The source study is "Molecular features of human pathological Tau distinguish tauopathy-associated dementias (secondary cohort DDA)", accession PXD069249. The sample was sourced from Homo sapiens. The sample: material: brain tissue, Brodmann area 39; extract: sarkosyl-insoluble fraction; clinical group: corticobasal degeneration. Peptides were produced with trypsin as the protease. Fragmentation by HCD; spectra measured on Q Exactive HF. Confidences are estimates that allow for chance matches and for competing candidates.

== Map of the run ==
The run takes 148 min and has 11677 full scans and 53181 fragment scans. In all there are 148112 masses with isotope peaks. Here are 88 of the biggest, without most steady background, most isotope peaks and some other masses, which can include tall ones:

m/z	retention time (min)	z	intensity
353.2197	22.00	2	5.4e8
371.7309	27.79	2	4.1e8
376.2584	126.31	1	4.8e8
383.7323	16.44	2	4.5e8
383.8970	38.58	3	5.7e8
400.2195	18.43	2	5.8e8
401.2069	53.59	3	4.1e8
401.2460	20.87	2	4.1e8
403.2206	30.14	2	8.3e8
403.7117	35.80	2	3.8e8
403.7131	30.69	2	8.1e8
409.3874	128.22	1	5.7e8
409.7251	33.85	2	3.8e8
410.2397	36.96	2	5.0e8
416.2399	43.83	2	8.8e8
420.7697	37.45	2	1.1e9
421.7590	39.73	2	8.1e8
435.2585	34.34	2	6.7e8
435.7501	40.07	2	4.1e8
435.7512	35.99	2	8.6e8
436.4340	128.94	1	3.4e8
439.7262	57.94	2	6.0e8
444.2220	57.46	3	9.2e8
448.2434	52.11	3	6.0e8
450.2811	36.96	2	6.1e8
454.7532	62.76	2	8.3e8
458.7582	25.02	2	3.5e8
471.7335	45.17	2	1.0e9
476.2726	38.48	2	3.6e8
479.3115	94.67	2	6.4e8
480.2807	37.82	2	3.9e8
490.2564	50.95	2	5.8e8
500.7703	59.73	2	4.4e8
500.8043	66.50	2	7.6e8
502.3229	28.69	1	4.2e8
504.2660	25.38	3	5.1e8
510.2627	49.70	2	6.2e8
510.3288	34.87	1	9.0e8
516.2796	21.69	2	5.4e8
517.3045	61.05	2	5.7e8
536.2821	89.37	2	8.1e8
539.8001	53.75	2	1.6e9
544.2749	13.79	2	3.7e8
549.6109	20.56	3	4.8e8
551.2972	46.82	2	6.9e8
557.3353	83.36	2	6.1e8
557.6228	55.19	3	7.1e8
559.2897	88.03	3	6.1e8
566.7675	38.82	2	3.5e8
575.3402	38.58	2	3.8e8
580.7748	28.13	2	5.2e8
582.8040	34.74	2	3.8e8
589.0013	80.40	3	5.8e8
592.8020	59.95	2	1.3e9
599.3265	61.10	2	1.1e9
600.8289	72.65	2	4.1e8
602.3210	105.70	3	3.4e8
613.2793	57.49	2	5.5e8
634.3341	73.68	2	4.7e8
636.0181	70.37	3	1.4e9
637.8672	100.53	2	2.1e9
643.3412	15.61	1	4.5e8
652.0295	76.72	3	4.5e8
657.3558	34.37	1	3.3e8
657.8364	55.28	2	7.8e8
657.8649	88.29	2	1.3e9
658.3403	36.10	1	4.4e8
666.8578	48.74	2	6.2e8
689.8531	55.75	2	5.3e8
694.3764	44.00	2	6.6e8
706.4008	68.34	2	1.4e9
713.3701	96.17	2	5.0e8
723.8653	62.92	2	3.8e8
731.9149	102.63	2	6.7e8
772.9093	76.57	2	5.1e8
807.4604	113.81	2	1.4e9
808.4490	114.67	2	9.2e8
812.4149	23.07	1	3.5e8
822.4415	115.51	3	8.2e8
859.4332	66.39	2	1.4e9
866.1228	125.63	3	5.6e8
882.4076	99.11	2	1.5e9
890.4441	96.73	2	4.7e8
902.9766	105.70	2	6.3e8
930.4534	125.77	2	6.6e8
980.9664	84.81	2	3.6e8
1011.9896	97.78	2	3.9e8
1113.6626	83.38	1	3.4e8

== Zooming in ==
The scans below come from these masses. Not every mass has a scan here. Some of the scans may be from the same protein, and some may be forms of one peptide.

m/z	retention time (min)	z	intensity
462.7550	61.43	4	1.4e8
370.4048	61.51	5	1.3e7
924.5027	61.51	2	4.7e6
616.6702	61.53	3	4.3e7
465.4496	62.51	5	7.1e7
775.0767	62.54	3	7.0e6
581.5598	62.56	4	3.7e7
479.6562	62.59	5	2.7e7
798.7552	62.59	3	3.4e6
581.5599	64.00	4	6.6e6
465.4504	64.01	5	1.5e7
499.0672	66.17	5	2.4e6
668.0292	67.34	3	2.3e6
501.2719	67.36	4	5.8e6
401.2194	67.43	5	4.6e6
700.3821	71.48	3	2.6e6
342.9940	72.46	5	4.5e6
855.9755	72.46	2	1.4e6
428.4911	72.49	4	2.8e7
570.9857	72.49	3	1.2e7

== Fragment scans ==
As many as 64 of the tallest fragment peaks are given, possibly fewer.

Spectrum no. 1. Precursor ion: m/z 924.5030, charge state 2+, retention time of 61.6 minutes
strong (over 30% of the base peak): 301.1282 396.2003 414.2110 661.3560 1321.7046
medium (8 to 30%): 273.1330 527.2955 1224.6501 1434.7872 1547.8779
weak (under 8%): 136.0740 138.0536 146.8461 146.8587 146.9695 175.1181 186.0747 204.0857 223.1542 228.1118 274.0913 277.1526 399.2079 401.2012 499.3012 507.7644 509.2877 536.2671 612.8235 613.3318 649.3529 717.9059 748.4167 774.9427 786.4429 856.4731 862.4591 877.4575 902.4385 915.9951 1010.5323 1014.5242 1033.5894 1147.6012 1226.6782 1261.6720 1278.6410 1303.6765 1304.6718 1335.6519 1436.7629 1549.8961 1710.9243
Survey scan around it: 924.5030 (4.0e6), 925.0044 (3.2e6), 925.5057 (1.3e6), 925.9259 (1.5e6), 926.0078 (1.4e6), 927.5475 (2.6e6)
Best match: HYLLPPIHEVIHSHR
P(correct): 0.99
Source protein: Hyaluronan and proteoglycan link protein 2 (HAPLN2, Q9GZV7)
Matched peaks:
immonium Y: 136.0740
y1: 175.1181
a2: 273.1330
internal-YL: 277.1526
b2: 301.1282
b3-H2O: 396.2003
y3: 399.2079
b3: 414.2110
a4: 499.3012
y8++: 507.7644
b4-H2O: 509.2877
b4: 527.2955
y4: 536.2671
y10++: 612.8235
y5: 649.3529
y11++: 661.3560
y12++: 717.9059
y6: 748.4167
y7: 877.4575
prec-NH3++: 915.9951
y8: 1014.5242
y10: 1224.6501
y11-NH3: 1304.6718
y11: 1321.7046
y12: 1434.7872
y13: 1547.8779
y14: 1710.9243

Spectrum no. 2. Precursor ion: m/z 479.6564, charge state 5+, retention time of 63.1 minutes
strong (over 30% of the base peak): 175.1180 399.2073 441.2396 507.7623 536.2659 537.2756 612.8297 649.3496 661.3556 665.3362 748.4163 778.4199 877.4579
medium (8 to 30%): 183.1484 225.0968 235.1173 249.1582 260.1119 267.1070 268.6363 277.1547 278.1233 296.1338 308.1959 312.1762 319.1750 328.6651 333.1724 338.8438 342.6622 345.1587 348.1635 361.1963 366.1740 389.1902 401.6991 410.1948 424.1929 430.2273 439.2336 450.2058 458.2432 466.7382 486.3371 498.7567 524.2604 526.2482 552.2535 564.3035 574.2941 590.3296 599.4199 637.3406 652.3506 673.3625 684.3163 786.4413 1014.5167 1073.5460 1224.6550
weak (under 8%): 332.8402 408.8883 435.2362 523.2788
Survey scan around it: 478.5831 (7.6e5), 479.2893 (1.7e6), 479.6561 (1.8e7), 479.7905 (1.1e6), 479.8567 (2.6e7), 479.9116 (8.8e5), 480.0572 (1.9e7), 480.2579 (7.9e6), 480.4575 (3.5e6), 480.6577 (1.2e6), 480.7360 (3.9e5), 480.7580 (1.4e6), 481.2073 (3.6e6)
Against scan 1, this peptide measures about 546.25 Da heavier. Recurring here: that scan's y5, y6, y7, y8, y8++, y10, y10++ and y11++. Shifted by that mass: scan 1's b4 to 1073.5460 (b10 here).
Best match: ASHPGPHYLLPPIHEVIHSHR
P(correct): 0.99
Source protein: Hyaluronan and proteoglycan link protein 2 (HAPLN2, Q9GZV7)
Matched peaks:
y1: 175.1180
internal-SH: 225.0968
internal-HP: 235.1173
internal-YL-CO: 249.1582
internal-HE: 267.1070
y4++: 268.6363
internal-YL: 277.1547
b3-H2O: 278.1233
b3: 296.1338
internal-LPP: 308.1959
y2: 312.1762
y8+++: 338.8438
b7++: 342.6622
internal-HEV-H2O: 348.1635
internal-HEV: 366.1740
internal-HPGP: 389.1902
y3: 399.2073
y10+++: 408.8883
b8++: 424.1929
y7-H2O++: 430.2273
y7++: 439.2336
y11+++: 441.2396
b5: 450.2058
y8-H2O++: 498.7567
y8++: 507.7623
y4: 536.2659
b10++: 537.2756
internal-PGPHY: 552.2535
y9++: 564.3035
internal-PPIHE: 574.2941
y10++: 612.8297
y5: 649.3496
y11-H2O++: 652.3506
y11++: 661.3556
internal-PGPHYL: 665.3362
internal-PPIHEV: 673.3625
b7: 684.3163
y6: 748.4163
y7: 877.4579
y8: 1014.5167
b10: 1073.5460
y10: 1224.6550

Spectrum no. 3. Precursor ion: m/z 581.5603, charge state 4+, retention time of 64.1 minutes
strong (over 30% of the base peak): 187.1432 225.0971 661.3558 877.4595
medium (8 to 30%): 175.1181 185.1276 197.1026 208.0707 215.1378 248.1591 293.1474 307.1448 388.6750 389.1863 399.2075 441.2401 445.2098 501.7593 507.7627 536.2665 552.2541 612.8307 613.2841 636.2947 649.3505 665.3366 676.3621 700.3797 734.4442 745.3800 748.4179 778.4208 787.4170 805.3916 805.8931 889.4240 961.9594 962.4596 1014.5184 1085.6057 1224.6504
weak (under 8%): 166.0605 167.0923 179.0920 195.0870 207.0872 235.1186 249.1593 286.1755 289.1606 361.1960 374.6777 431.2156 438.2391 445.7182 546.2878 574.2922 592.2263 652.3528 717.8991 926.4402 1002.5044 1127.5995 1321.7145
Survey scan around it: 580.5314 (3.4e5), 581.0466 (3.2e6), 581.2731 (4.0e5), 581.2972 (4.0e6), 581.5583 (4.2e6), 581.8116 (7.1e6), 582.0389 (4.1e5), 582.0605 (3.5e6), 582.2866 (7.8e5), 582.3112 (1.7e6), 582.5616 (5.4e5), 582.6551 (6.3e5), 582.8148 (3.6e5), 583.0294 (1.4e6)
Compared with scan 2, the neutral mass is about 71.03 Da lighter. Shared peaks include that scan's y6, y7, y8, y8++, y10, y10++, y11++ and y11+++. Moved by the same mass, divided by the ion's charge: that scan's b3 to 225.0971 (b2 here), b7 to 613.2841 (b6 here), b7++ to 307.1448 (b6++ here), b8++ to 388.6750 (b7++ here), b10 to 1002.5044 (b9 here).
Best match: SHPGPHYLLPPIHEVIHSHR
P(correct): 0.99
Source protein: Hyaluronan and proteoglycan link protein 2 (HAPLN2, Q9GZV7)
Matched peaks:
y1: 175.1181
a2: 197.1026
b2-H2O: 207.0872
b2: 225.0971
internal-HP: 235.1186
b6++: 307.1448
b7++: 388.6750
y3: 399.2075
y11+++: 441.2401
b9++: 501.7593
y8++: 507.7627
y4: 536.2665
internal-PGPHY: 552.2541
internal-PPIHE: 574.2922
y10++: 612.8307
b6: 613.2841
y5: 649.3505
y11-H2O++: 652.3528
y11++: 661.3558
internal-PGPHYL: 665.3366
y18+++: 700.3797
y12++: 717.8991
y6: 748.4179
y7: 877.4595
b8: 889.4240
b9: 1002.5044
y8: 1014.5184
y9: 1127.5995
y10: 1224.6504
y11: 1321.7145

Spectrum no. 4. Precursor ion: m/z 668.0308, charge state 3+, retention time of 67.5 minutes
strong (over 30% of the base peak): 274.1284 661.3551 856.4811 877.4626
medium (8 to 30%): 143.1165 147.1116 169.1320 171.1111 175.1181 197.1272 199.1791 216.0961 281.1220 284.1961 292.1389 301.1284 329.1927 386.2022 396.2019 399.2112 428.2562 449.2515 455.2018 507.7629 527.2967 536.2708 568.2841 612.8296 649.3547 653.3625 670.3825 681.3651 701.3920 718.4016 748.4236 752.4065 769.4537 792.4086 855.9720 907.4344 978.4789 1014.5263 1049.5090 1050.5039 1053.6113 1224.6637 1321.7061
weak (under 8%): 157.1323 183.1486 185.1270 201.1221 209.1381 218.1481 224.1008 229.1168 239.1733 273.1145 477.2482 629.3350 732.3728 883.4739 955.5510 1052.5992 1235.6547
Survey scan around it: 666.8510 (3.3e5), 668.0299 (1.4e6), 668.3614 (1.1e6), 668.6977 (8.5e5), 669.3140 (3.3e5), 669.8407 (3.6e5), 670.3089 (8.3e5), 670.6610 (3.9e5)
Relative to scan 1, the neutral mass is about 154.08 Da heavier. The peaks in common include that scan's y6, y7, y8, y8++, y10, y10++, y11 and y11++. Shifted by that mass: that scan's b2 to 455.2018 (b4 here), b3 to 568.2841 (b5 here), b4 to 681.3651 (b6 here).
Best match: GPHYLLPPIHEVIHSHR
P(correct): 0.99
Source protein: Hyaluronan and proteoglycan link protein 2 (HAPLN2, Q9GZV7)
Matched peaks:
y1: 175.1181
internal-EV-CO: 201.1221
internal-EV: 229.1168
b3-H2O: 274.1284
b3: 292.1389
internal-HY: 301.1284
y3: 399.2112
b4: 455.2018
y8++: 507.7629
internal-HYLL: 527.2967
y4: 536.2708
b5: 568.2841
y10++: 612.8296
y5: 649.3547
y11++: 661.3551
b6: 681.3651
y6: 748.4236
y14++: 855.9720
y7: 877.4626
y8: 1014.5263
y10: 1224.6637
y11: 1321.7061

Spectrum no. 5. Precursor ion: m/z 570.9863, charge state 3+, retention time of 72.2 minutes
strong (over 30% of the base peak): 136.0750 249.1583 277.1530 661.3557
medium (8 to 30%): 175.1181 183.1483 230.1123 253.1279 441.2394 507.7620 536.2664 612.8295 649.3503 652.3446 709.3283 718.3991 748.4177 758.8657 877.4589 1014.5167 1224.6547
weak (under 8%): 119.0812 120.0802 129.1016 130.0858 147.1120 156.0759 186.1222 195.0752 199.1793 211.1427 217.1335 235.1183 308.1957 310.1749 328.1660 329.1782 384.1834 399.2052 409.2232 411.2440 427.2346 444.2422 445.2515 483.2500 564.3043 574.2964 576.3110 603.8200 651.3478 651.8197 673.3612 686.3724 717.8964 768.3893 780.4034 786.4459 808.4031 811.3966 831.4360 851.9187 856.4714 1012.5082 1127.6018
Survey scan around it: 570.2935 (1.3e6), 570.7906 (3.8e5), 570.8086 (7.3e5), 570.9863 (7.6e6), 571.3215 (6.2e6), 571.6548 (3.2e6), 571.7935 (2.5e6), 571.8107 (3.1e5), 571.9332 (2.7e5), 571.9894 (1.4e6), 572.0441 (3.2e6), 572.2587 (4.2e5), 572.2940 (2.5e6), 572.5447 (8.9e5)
Compared with scan 1, the neutral mass is about 137.05 Da lighter. Shared peaks include scan 1's y6, y7, y8, y8++, y10, y10++, y11++ and y12++. Moved by the same mass: scan 1's b3 to 277.1530 (b2 here).
Best match: YLLPPIHEVIHSHR
P(correct): 0.99
Source protein: Hyaluronan and proteoglycan link protein 2 (HAPLN2, Q9GZV7)
Matched peaks:
immonium Y: 136.0750
y1: 175.1181
internal-LP-CO: 183.1483
internal-LP: 211.1427
a2: 249.1583
b2: 277.1530
internal-LPP: 308.1957
y3: 399.2052
y11+++: 441.2394
internal-PPIH: 445.2515
y8++: 507.7620
y4: 536.2664
y9++: 564.3043
internal-PPIHE: 574.2964
internal-PIHEV: 576.3110
y10-H2O++: 603.8200
y10++: 612.8295
y5: 649.3503
y11-H2O++: 652.3446
y11++: 661.3557
internal-PPIHEV: 673.3612
y12++: 717.8964
y12++ M+1: 718.3991
y6: 748.4177
y7: 877.4589
y8: 1014.5167
y9: 1127.6018
y10: 1224.6547

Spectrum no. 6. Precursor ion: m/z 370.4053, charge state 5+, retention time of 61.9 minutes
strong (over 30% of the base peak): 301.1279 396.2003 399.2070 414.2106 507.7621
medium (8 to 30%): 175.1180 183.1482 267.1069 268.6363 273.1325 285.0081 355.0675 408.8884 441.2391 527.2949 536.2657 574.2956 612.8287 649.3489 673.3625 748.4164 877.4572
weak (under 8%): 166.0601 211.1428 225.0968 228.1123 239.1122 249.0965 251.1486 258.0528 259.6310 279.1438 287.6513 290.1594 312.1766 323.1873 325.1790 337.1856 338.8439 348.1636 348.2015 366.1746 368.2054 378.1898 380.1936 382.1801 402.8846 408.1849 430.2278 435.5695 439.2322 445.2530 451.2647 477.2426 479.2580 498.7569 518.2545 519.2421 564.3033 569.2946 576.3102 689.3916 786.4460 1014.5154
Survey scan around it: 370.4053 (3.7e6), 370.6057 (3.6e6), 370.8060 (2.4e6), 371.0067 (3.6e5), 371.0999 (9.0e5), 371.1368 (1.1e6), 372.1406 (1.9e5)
The same neutral mass as scan 1, at another charge and at about the same time. Recurring here: scan 1's y3, y4, y5, y6, y7, y8, y8++ and y10++.
Best match: HYLLPPIHEVIHSHR
P(correct): 0.99
Source protein: Hyaluronan and proteoglycan link protein 2 (HAPLN2, Q9GZV7)
Matched peaks:
y1: 175.1180
internal-LP-CO: 183.1482
internal-LP: 211.1428
internal-HS: 225.0968
internal-HE-CO: 239.1122
internal-HE-H2O: 249.0965
internal-IH: 251.1486
y4-H2O++: 259.6310
internal-HE: 267.1069
y4++: 268.6363
a2: 273.1325
b2: 301.1279
y2: 312.1766
y5++: 325.1790
y8+++: 338.8439
internal-HEV-H2O: 348.1636
internal-PIH: 348.2015
internal-HEV: 366.1746
internal-IHE: 380.1936
y3-NH3: 382.1801
b3-H2O: 396.2003
y3: 399.2070
y10+++: 408.8884
b3: 414.2106
y7-H2O++: 430.2278
y7++: 439.2322
y11+++: 441.2391
internal-PPIH: 445.2530
internal-PIHE: 477.2426
internal-IHEV: 479.2580
y8-H2O++: 498.7569
y8++: 507.7621
y4-H2O: 518.2545
y4-NH3: 519.2421
b4: 527.2949
y4: 536.2657
y9++: 564.3033
internal-PPIHE: 574.2956
internal-PIHEV: 576.3102
y10++: 612.8287
y5: 649.3489
internal-PPIHEV: 673.3625
internal-PIHEVI: 689.3916
y6: 748.4164
y7: 877.4572
y8: 1014.5154

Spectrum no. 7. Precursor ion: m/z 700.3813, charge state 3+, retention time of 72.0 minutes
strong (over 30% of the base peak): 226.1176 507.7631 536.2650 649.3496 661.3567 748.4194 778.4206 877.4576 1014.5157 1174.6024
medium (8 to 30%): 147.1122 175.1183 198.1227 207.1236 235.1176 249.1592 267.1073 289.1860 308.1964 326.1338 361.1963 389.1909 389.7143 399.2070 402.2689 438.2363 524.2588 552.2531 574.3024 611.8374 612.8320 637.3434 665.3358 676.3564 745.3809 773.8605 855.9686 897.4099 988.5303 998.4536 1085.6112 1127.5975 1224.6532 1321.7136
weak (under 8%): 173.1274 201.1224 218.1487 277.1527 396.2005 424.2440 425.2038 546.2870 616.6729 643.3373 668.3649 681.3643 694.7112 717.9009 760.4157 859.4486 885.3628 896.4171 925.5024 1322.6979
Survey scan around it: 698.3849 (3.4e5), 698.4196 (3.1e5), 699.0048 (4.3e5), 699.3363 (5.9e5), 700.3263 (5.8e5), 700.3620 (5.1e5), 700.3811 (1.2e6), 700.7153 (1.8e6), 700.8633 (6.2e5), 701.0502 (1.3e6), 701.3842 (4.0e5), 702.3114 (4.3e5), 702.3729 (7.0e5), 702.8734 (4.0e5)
Relative to scan 4, the neutral mass is about 97.05 Da heavier. Shared peaks include scan 4's y7, y8, y8++, y10, y10++, y11, y11++ and y14++. Shifted by that mass: that scan's b3 to 389.1909 (b4 here), b4 to 552.2531 (b5 here), b5 to 665.3358 (b6 here), b6 to 778.4206 (b7 here).
Best match: PGPHYLLPPIHEVIHSHR
P(correct): 0.99
Source protein: Hyaluronan and proteoglycan link protein 2 (HAPLN2, Q9GZV7)
Matched peaks:
y1: 175.1183
internal-PH-CO: 207.1236
internal-PH: 235.1176
internal-YL-CO: 249.1592
internal-HE: 267.1073
internal-YL: 277.1527
internal-LPP: 308.1964
a4: 361.1963
b4: 389.1909
b7++: 389.7143
y3: 399.2070
b8++: 438.2363
y8++: 507.7631
a5: 524.2588
y4: 536.2650
b5: 552.2531
b11++: 611.8374
y10++: 612.8320
y15+++: 616.6729
a6: 637.3434
y5: 649.3496
y11++: 661.3567
b6: 665.3358
b12++: 676.3564
prec-NH3+++: 694.7112
y12++: 717.9009
y6: 748.4194
b7-H2O: 760.4157
b7: 778.4206
y14++: 855.9686
y7-H2O: 859.4486
y7: 877.4576
y8: 1014.5157
b10: 1085.6112
y9: 1127.5975
y10: 1224.6532
y11: 1321.7136

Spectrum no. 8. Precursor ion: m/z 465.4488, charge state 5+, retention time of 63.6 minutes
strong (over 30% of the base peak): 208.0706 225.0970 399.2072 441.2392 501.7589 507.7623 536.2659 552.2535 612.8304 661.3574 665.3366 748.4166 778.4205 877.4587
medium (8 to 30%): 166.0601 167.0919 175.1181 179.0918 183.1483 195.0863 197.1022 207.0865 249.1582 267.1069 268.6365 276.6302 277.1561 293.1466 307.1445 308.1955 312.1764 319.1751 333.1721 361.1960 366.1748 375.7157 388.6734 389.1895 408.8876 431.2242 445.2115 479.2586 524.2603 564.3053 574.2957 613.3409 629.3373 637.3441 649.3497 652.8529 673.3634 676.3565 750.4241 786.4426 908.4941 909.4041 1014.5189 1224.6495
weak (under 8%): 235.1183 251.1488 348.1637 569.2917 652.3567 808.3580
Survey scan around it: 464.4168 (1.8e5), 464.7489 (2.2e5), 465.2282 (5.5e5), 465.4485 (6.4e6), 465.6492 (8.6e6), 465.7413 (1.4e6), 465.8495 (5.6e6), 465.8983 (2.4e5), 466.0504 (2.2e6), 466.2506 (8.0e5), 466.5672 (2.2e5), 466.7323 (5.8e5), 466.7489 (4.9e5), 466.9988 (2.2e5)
The same neutral mass as scan 3, in a different charge state. Recurring here: scan 3's y6, y7, y8, y8++, y10, y10++, y11++ and y11+++.
Best match: SHPGPHYLLPPIHEVIHSHR
P(correct): 0.99
Source protein: Hyaluronan and proteoglycan link protein 2 (HAPLN2, Q9GZV7)
Matched peaks:
y1: 175.1181
a2: 197.1022
b2-H2O: 207.0865
b2: 225.0970
internal-HP: 235.1183
internal-IH: 251.1488
internal-HE: 267.1069
y4++: 268.6365
b6++: 307.1445
internal-LPP: 308.1955
y2: 312.1764
internal-HEV-H2O: 348.1637
internal-HEV: 366.1748
b7++: 388.6734
internal-HPGP: 389.1895
y3: 399.2072
y10+++: 408.8876
y11+++: 441.2392
internal-IHEV: 479.2586
b9++: 501.7589
y8++: 507.7623
y4: 536.2659
internal-PGPHY: 552.2535
y9++: 564.3053
internal-PPIHE: 574.2957
y10++: 612.8304
y5: 649.3497
y11-H2O++: 652.3567
y11-H2O++ M+1: 652.8529
y11++: 661.3574
internal-PGPHYL: 665.3366
internal-PPIHEV: 673.3634
y6: 748.4166
y7: 877.4587
y8: 1014.5189
y10: 1224.6495

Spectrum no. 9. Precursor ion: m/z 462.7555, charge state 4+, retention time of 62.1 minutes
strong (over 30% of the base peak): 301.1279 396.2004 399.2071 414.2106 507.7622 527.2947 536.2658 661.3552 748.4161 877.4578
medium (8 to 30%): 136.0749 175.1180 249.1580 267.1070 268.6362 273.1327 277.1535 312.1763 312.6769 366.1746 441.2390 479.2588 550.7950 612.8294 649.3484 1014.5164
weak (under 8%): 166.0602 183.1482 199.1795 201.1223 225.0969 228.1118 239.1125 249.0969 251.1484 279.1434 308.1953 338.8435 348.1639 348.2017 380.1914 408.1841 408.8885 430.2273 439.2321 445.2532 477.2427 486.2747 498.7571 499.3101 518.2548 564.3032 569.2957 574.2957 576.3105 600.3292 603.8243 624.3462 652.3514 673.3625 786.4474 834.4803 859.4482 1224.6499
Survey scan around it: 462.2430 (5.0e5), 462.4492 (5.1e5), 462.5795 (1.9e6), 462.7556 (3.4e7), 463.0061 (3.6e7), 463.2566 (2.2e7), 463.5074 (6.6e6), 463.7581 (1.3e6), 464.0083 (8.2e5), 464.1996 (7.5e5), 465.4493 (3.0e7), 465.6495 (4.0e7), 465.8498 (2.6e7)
Same neutral mass as scan 1, at another charge. The peaks in common include scan 1's y5, y6, y7, y8, y8++, y10, y10++ and y11++.
Best match: HYLLPPIHEVIHSHR
P(correct): 0.99
Source protein: Hyaluronan and proteoglycan link protein 2 (HAPLN2, Q9GZV7)
Matched peaks:
immonium Y: 136.0749
y1: 175.1180
internal-HS: 225.0969
internal-HE-CO: 239.1125
internal-HE-H2O: 249.0969
internal-YL-CO: 249.1580
internal-IH: 251.1484
internal-HE: 267.1070
y4++: 268.6362
a2: 273.1327
internal-YL: 277.1535
b2: 301.1279
internal-LPP: 308.1953
y2: 312.1763
b5++: 312.6769
y8+++: 338.8435
internal-HEV-H2O: 348.1639
internal-PIH: 348.2017
internal-HEV: 366.1746
internal-IHE: 380.1914
b3-H2O: 396.2004
y3: 399.2071
y10+++: 408.8885
b3: 414.2106
y7-H2O++: 430.2273
y7++: 439.2321
y11+++: 441.2390
internal-PPIH: 445.2532
internal-PIHE: 477.2427
internal-IHEV: 479.2588
b8++: 486.2747
y8-H2O++: 498.7571
y8++: 507.7622
y4-H2O: 518.2548
b4: 527.2947
y4: 536.2658
b9++: 550.7950
y9++: 564.3032
internal-PPIHE: 574.2957
internal-PIHEV: 576.3105
b10++: 600.3292
y10-H2O++: 603.8243
y10++: 612.8294
b5: 624.3462
y5: 649.3484
y11-H2O++: 652.3514
y11++: 661.3552
internal-PPIHEV: 673.3625
y6: 748.4161
b7: 834.4803
y7-H2O: 859.4482
y7: 877.4578
y8: 1014.5164
y10: 1224.6499

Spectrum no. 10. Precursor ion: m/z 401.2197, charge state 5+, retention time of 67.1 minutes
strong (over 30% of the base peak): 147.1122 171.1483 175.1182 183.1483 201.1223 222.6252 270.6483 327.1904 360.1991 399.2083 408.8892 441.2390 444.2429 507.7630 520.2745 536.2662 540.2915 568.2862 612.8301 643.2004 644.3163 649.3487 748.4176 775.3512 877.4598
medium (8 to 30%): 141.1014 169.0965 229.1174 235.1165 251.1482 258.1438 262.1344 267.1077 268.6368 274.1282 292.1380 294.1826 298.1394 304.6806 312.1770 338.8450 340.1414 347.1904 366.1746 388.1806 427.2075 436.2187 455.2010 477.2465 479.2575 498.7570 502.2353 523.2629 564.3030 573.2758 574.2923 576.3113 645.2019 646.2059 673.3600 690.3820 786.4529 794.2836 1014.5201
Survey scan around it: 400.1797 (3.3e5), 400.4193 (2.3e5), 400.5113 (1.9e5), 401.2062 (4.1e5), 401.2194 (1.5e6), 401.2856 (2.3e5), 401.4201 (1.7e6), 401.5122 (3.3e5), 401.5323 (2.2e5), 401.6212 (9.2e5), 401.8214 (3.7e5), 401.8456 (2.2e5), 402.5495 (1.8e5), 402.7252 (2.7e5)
Same neutral mass as scan 4, at another charge and at about the same time. The peaks in common include that scan's y3, y4, y5, y6, y7, y8, y8++ and y10++.
Best match: GPHYLLPPIHEVIHSHR
P(correct): 0.99
Source protein: Hyaluronan and proteoglycan link protein 2 (HAPLN2, Q9GZV7)
Matched peaks:
y1: 175.1182
internal-EV-CO: 201.1223
internal-EV: 229.1174
internal-PH: 235.1165
internal-IH: 251.1482
internal-HE: 267.1077
y4++: 268.6368
b3-H2O: 274.1282
b3: 292.1380
y2: 312.1770
y8+++: 338.8450
internal-HEV: 366.1746
y3: 399.2083
y10+++: 408.8892
a4: 427.2075
y11+++: 441.2390
b4: 455.2010
internal-PIHE: 477.2465
internal-IHEV: 479.2575
y8-H2O++: 498.7570
y8++: 507.7630
y4: 536.2662
a5: 540.2915
y9++: 564.3030
b5: 568.2862
internal-PPIHE: 574.2923
internal-PIHEV: 576.3113
y10++: 612.8301
y5: 649.3487
internal-PPIHEV: 673.3600
y6: 748.4176
y7: 877.4598
y8: 1014.5201

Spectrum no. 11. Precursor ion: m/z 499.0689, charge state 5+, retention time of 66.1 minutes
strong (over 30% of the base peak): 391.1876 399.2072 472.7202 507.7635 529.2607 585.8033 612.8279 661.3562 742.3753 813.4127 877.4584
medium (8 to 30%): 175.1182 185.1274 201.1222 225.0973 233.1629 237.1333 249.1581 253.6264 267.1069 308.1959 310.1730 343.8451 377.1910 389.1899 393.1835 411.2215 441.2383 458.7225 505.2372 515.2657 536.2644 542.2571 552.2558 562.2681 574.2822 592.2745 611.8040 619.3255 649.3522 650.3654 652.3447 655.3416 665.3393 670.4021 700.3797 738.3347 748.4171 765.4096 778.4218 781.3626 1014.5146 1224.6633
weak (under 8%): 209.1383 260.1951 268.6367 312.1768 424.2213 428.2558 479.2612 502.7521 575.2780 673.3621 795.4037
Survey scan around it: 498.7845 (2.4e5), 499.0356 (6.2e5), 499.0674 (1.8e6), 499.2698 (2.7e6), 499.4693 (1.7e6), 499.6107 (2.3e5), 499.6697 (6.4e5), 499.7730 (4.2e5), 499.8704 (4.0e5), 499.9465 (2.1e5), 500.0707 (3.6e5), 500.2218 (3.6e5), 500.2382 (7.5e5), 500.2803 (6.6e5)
Against scan 2, this peptide measures about 97.06 Da heavier. Recurring here: that scan's y6, y7, y8, y8++, y10, y10++, y11++ and y11+++. Shifted by that mass, divided by the ion's charge: scan 2's b7 to 781.3626 (b8 here), b7++ to 391.1876 (b8++ here), b8++ to 472.7202 (b9++ here), b10++ to 585.8033 (b11++ here).
Best match: PASHPGPHYLLPPIHEVIHSHR
P(correct): 0.99
Source protein: Hyaluronan and proteoglycan link protein 2 (HAPLN2, Q9GZV7)
Matched peaks:
y1: 175.1182
internal-SH: 225.0973
internal-HE: 267.1069
y4++: 268.6367
internal-LPP: 308.1959
y2: 312.1768
internal-HPGP: 389.1899
b8++: 391.1876
b4: 393.1835
y3: 399.2072
y11+++: 441.2383
b9++: 472.7202
internal-IHEV: 479.2612
y8++: 507.7635
b10++: 529.2607
y4: 536.2644
internal-PGPHY: 552.2558
b11++: 585.8033
y10++: 612.8279
y5: 649.3522
y11-H2O++: 652.3447
y11++: 661.3562
internal-PGPHYL: 665.3393
internal-PPIHEV: 673.3621
y18+++: 700.3797
y6: 748.4171
b8: 781.3626
y7: 877.4584
y8: 1014.5146
y10: 1224.6633

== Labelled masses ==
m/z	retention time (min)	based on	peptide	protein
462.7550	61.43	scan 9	HYLLPPIHEVIHSHR	HAPLN2
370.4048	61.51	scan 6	HYLLPPIHEVIHSHR	HAPLN2
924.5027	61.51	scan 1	HYLLPPIHEVIHSHR	HAPLN2
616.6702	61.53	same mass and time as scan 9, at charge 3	HYLLPPIHEVIHSHR	HAPLN2
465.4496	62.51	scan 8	SHPGPHYLLPPIHEVIHSHR	HAPLN2
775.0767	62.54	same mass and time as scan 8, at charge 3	SHPGPHYLLPPIHEVIHSHR	HAPLN2
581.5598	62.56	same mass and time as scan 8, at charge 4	SHPGPHYLLPPIHEVIHSHR	HAPLN2
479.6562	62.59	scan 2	ASHPGPHYLLPPIHEVIHSHR	HAPLN2
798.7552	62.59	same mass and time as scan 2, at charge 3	ASHPGPHYLLPPIHEVIHSHR	HAPLN2
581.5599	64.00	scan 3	SHPGPHYLLPPIHEVIHSHR	HAPLN2
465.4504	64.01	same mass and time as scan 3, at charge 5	SHPGPHYLLPPIHEVIHSHR	HAPLN2
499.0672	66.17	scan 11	PASHPGPHYLLPPIHEVIHSHR	HAPLN2
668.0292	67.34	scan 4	GPHYLLPPIHEVIHSHR	HAPLN2
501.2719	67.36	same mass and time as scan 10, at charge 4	GPHYLLPPIHEVIHSHR	HAPLN2
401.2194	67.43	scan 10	GPHYLLPPIHEVIHSHR	HAPLN2
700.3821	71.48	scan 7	PGPHYLLPPIHEVIHSHR	HAPLN2
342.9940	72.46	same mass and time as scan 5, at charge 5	YLLPPIHEVIHSHR	HAPLN2
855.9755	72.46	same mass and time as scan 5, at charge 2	YLLPPIHEVIHSHR	HAPLN2
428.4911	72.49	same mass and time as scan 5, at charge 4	YLLPPIHEVIHSHR	HAPLN2
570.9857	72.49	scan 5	YLLPPIHEVIHSHR	HAPLN2

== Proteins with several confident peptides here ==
- Scans 1, 2, 3, 4, 5, 6, 7, 8, 9, 10 and 11: 7 peptides of Hyaluronan and proteoglycan link protein 2 (HAPLN2, Q9GZV7). These scans cover residues 28-49 of its 340 residues.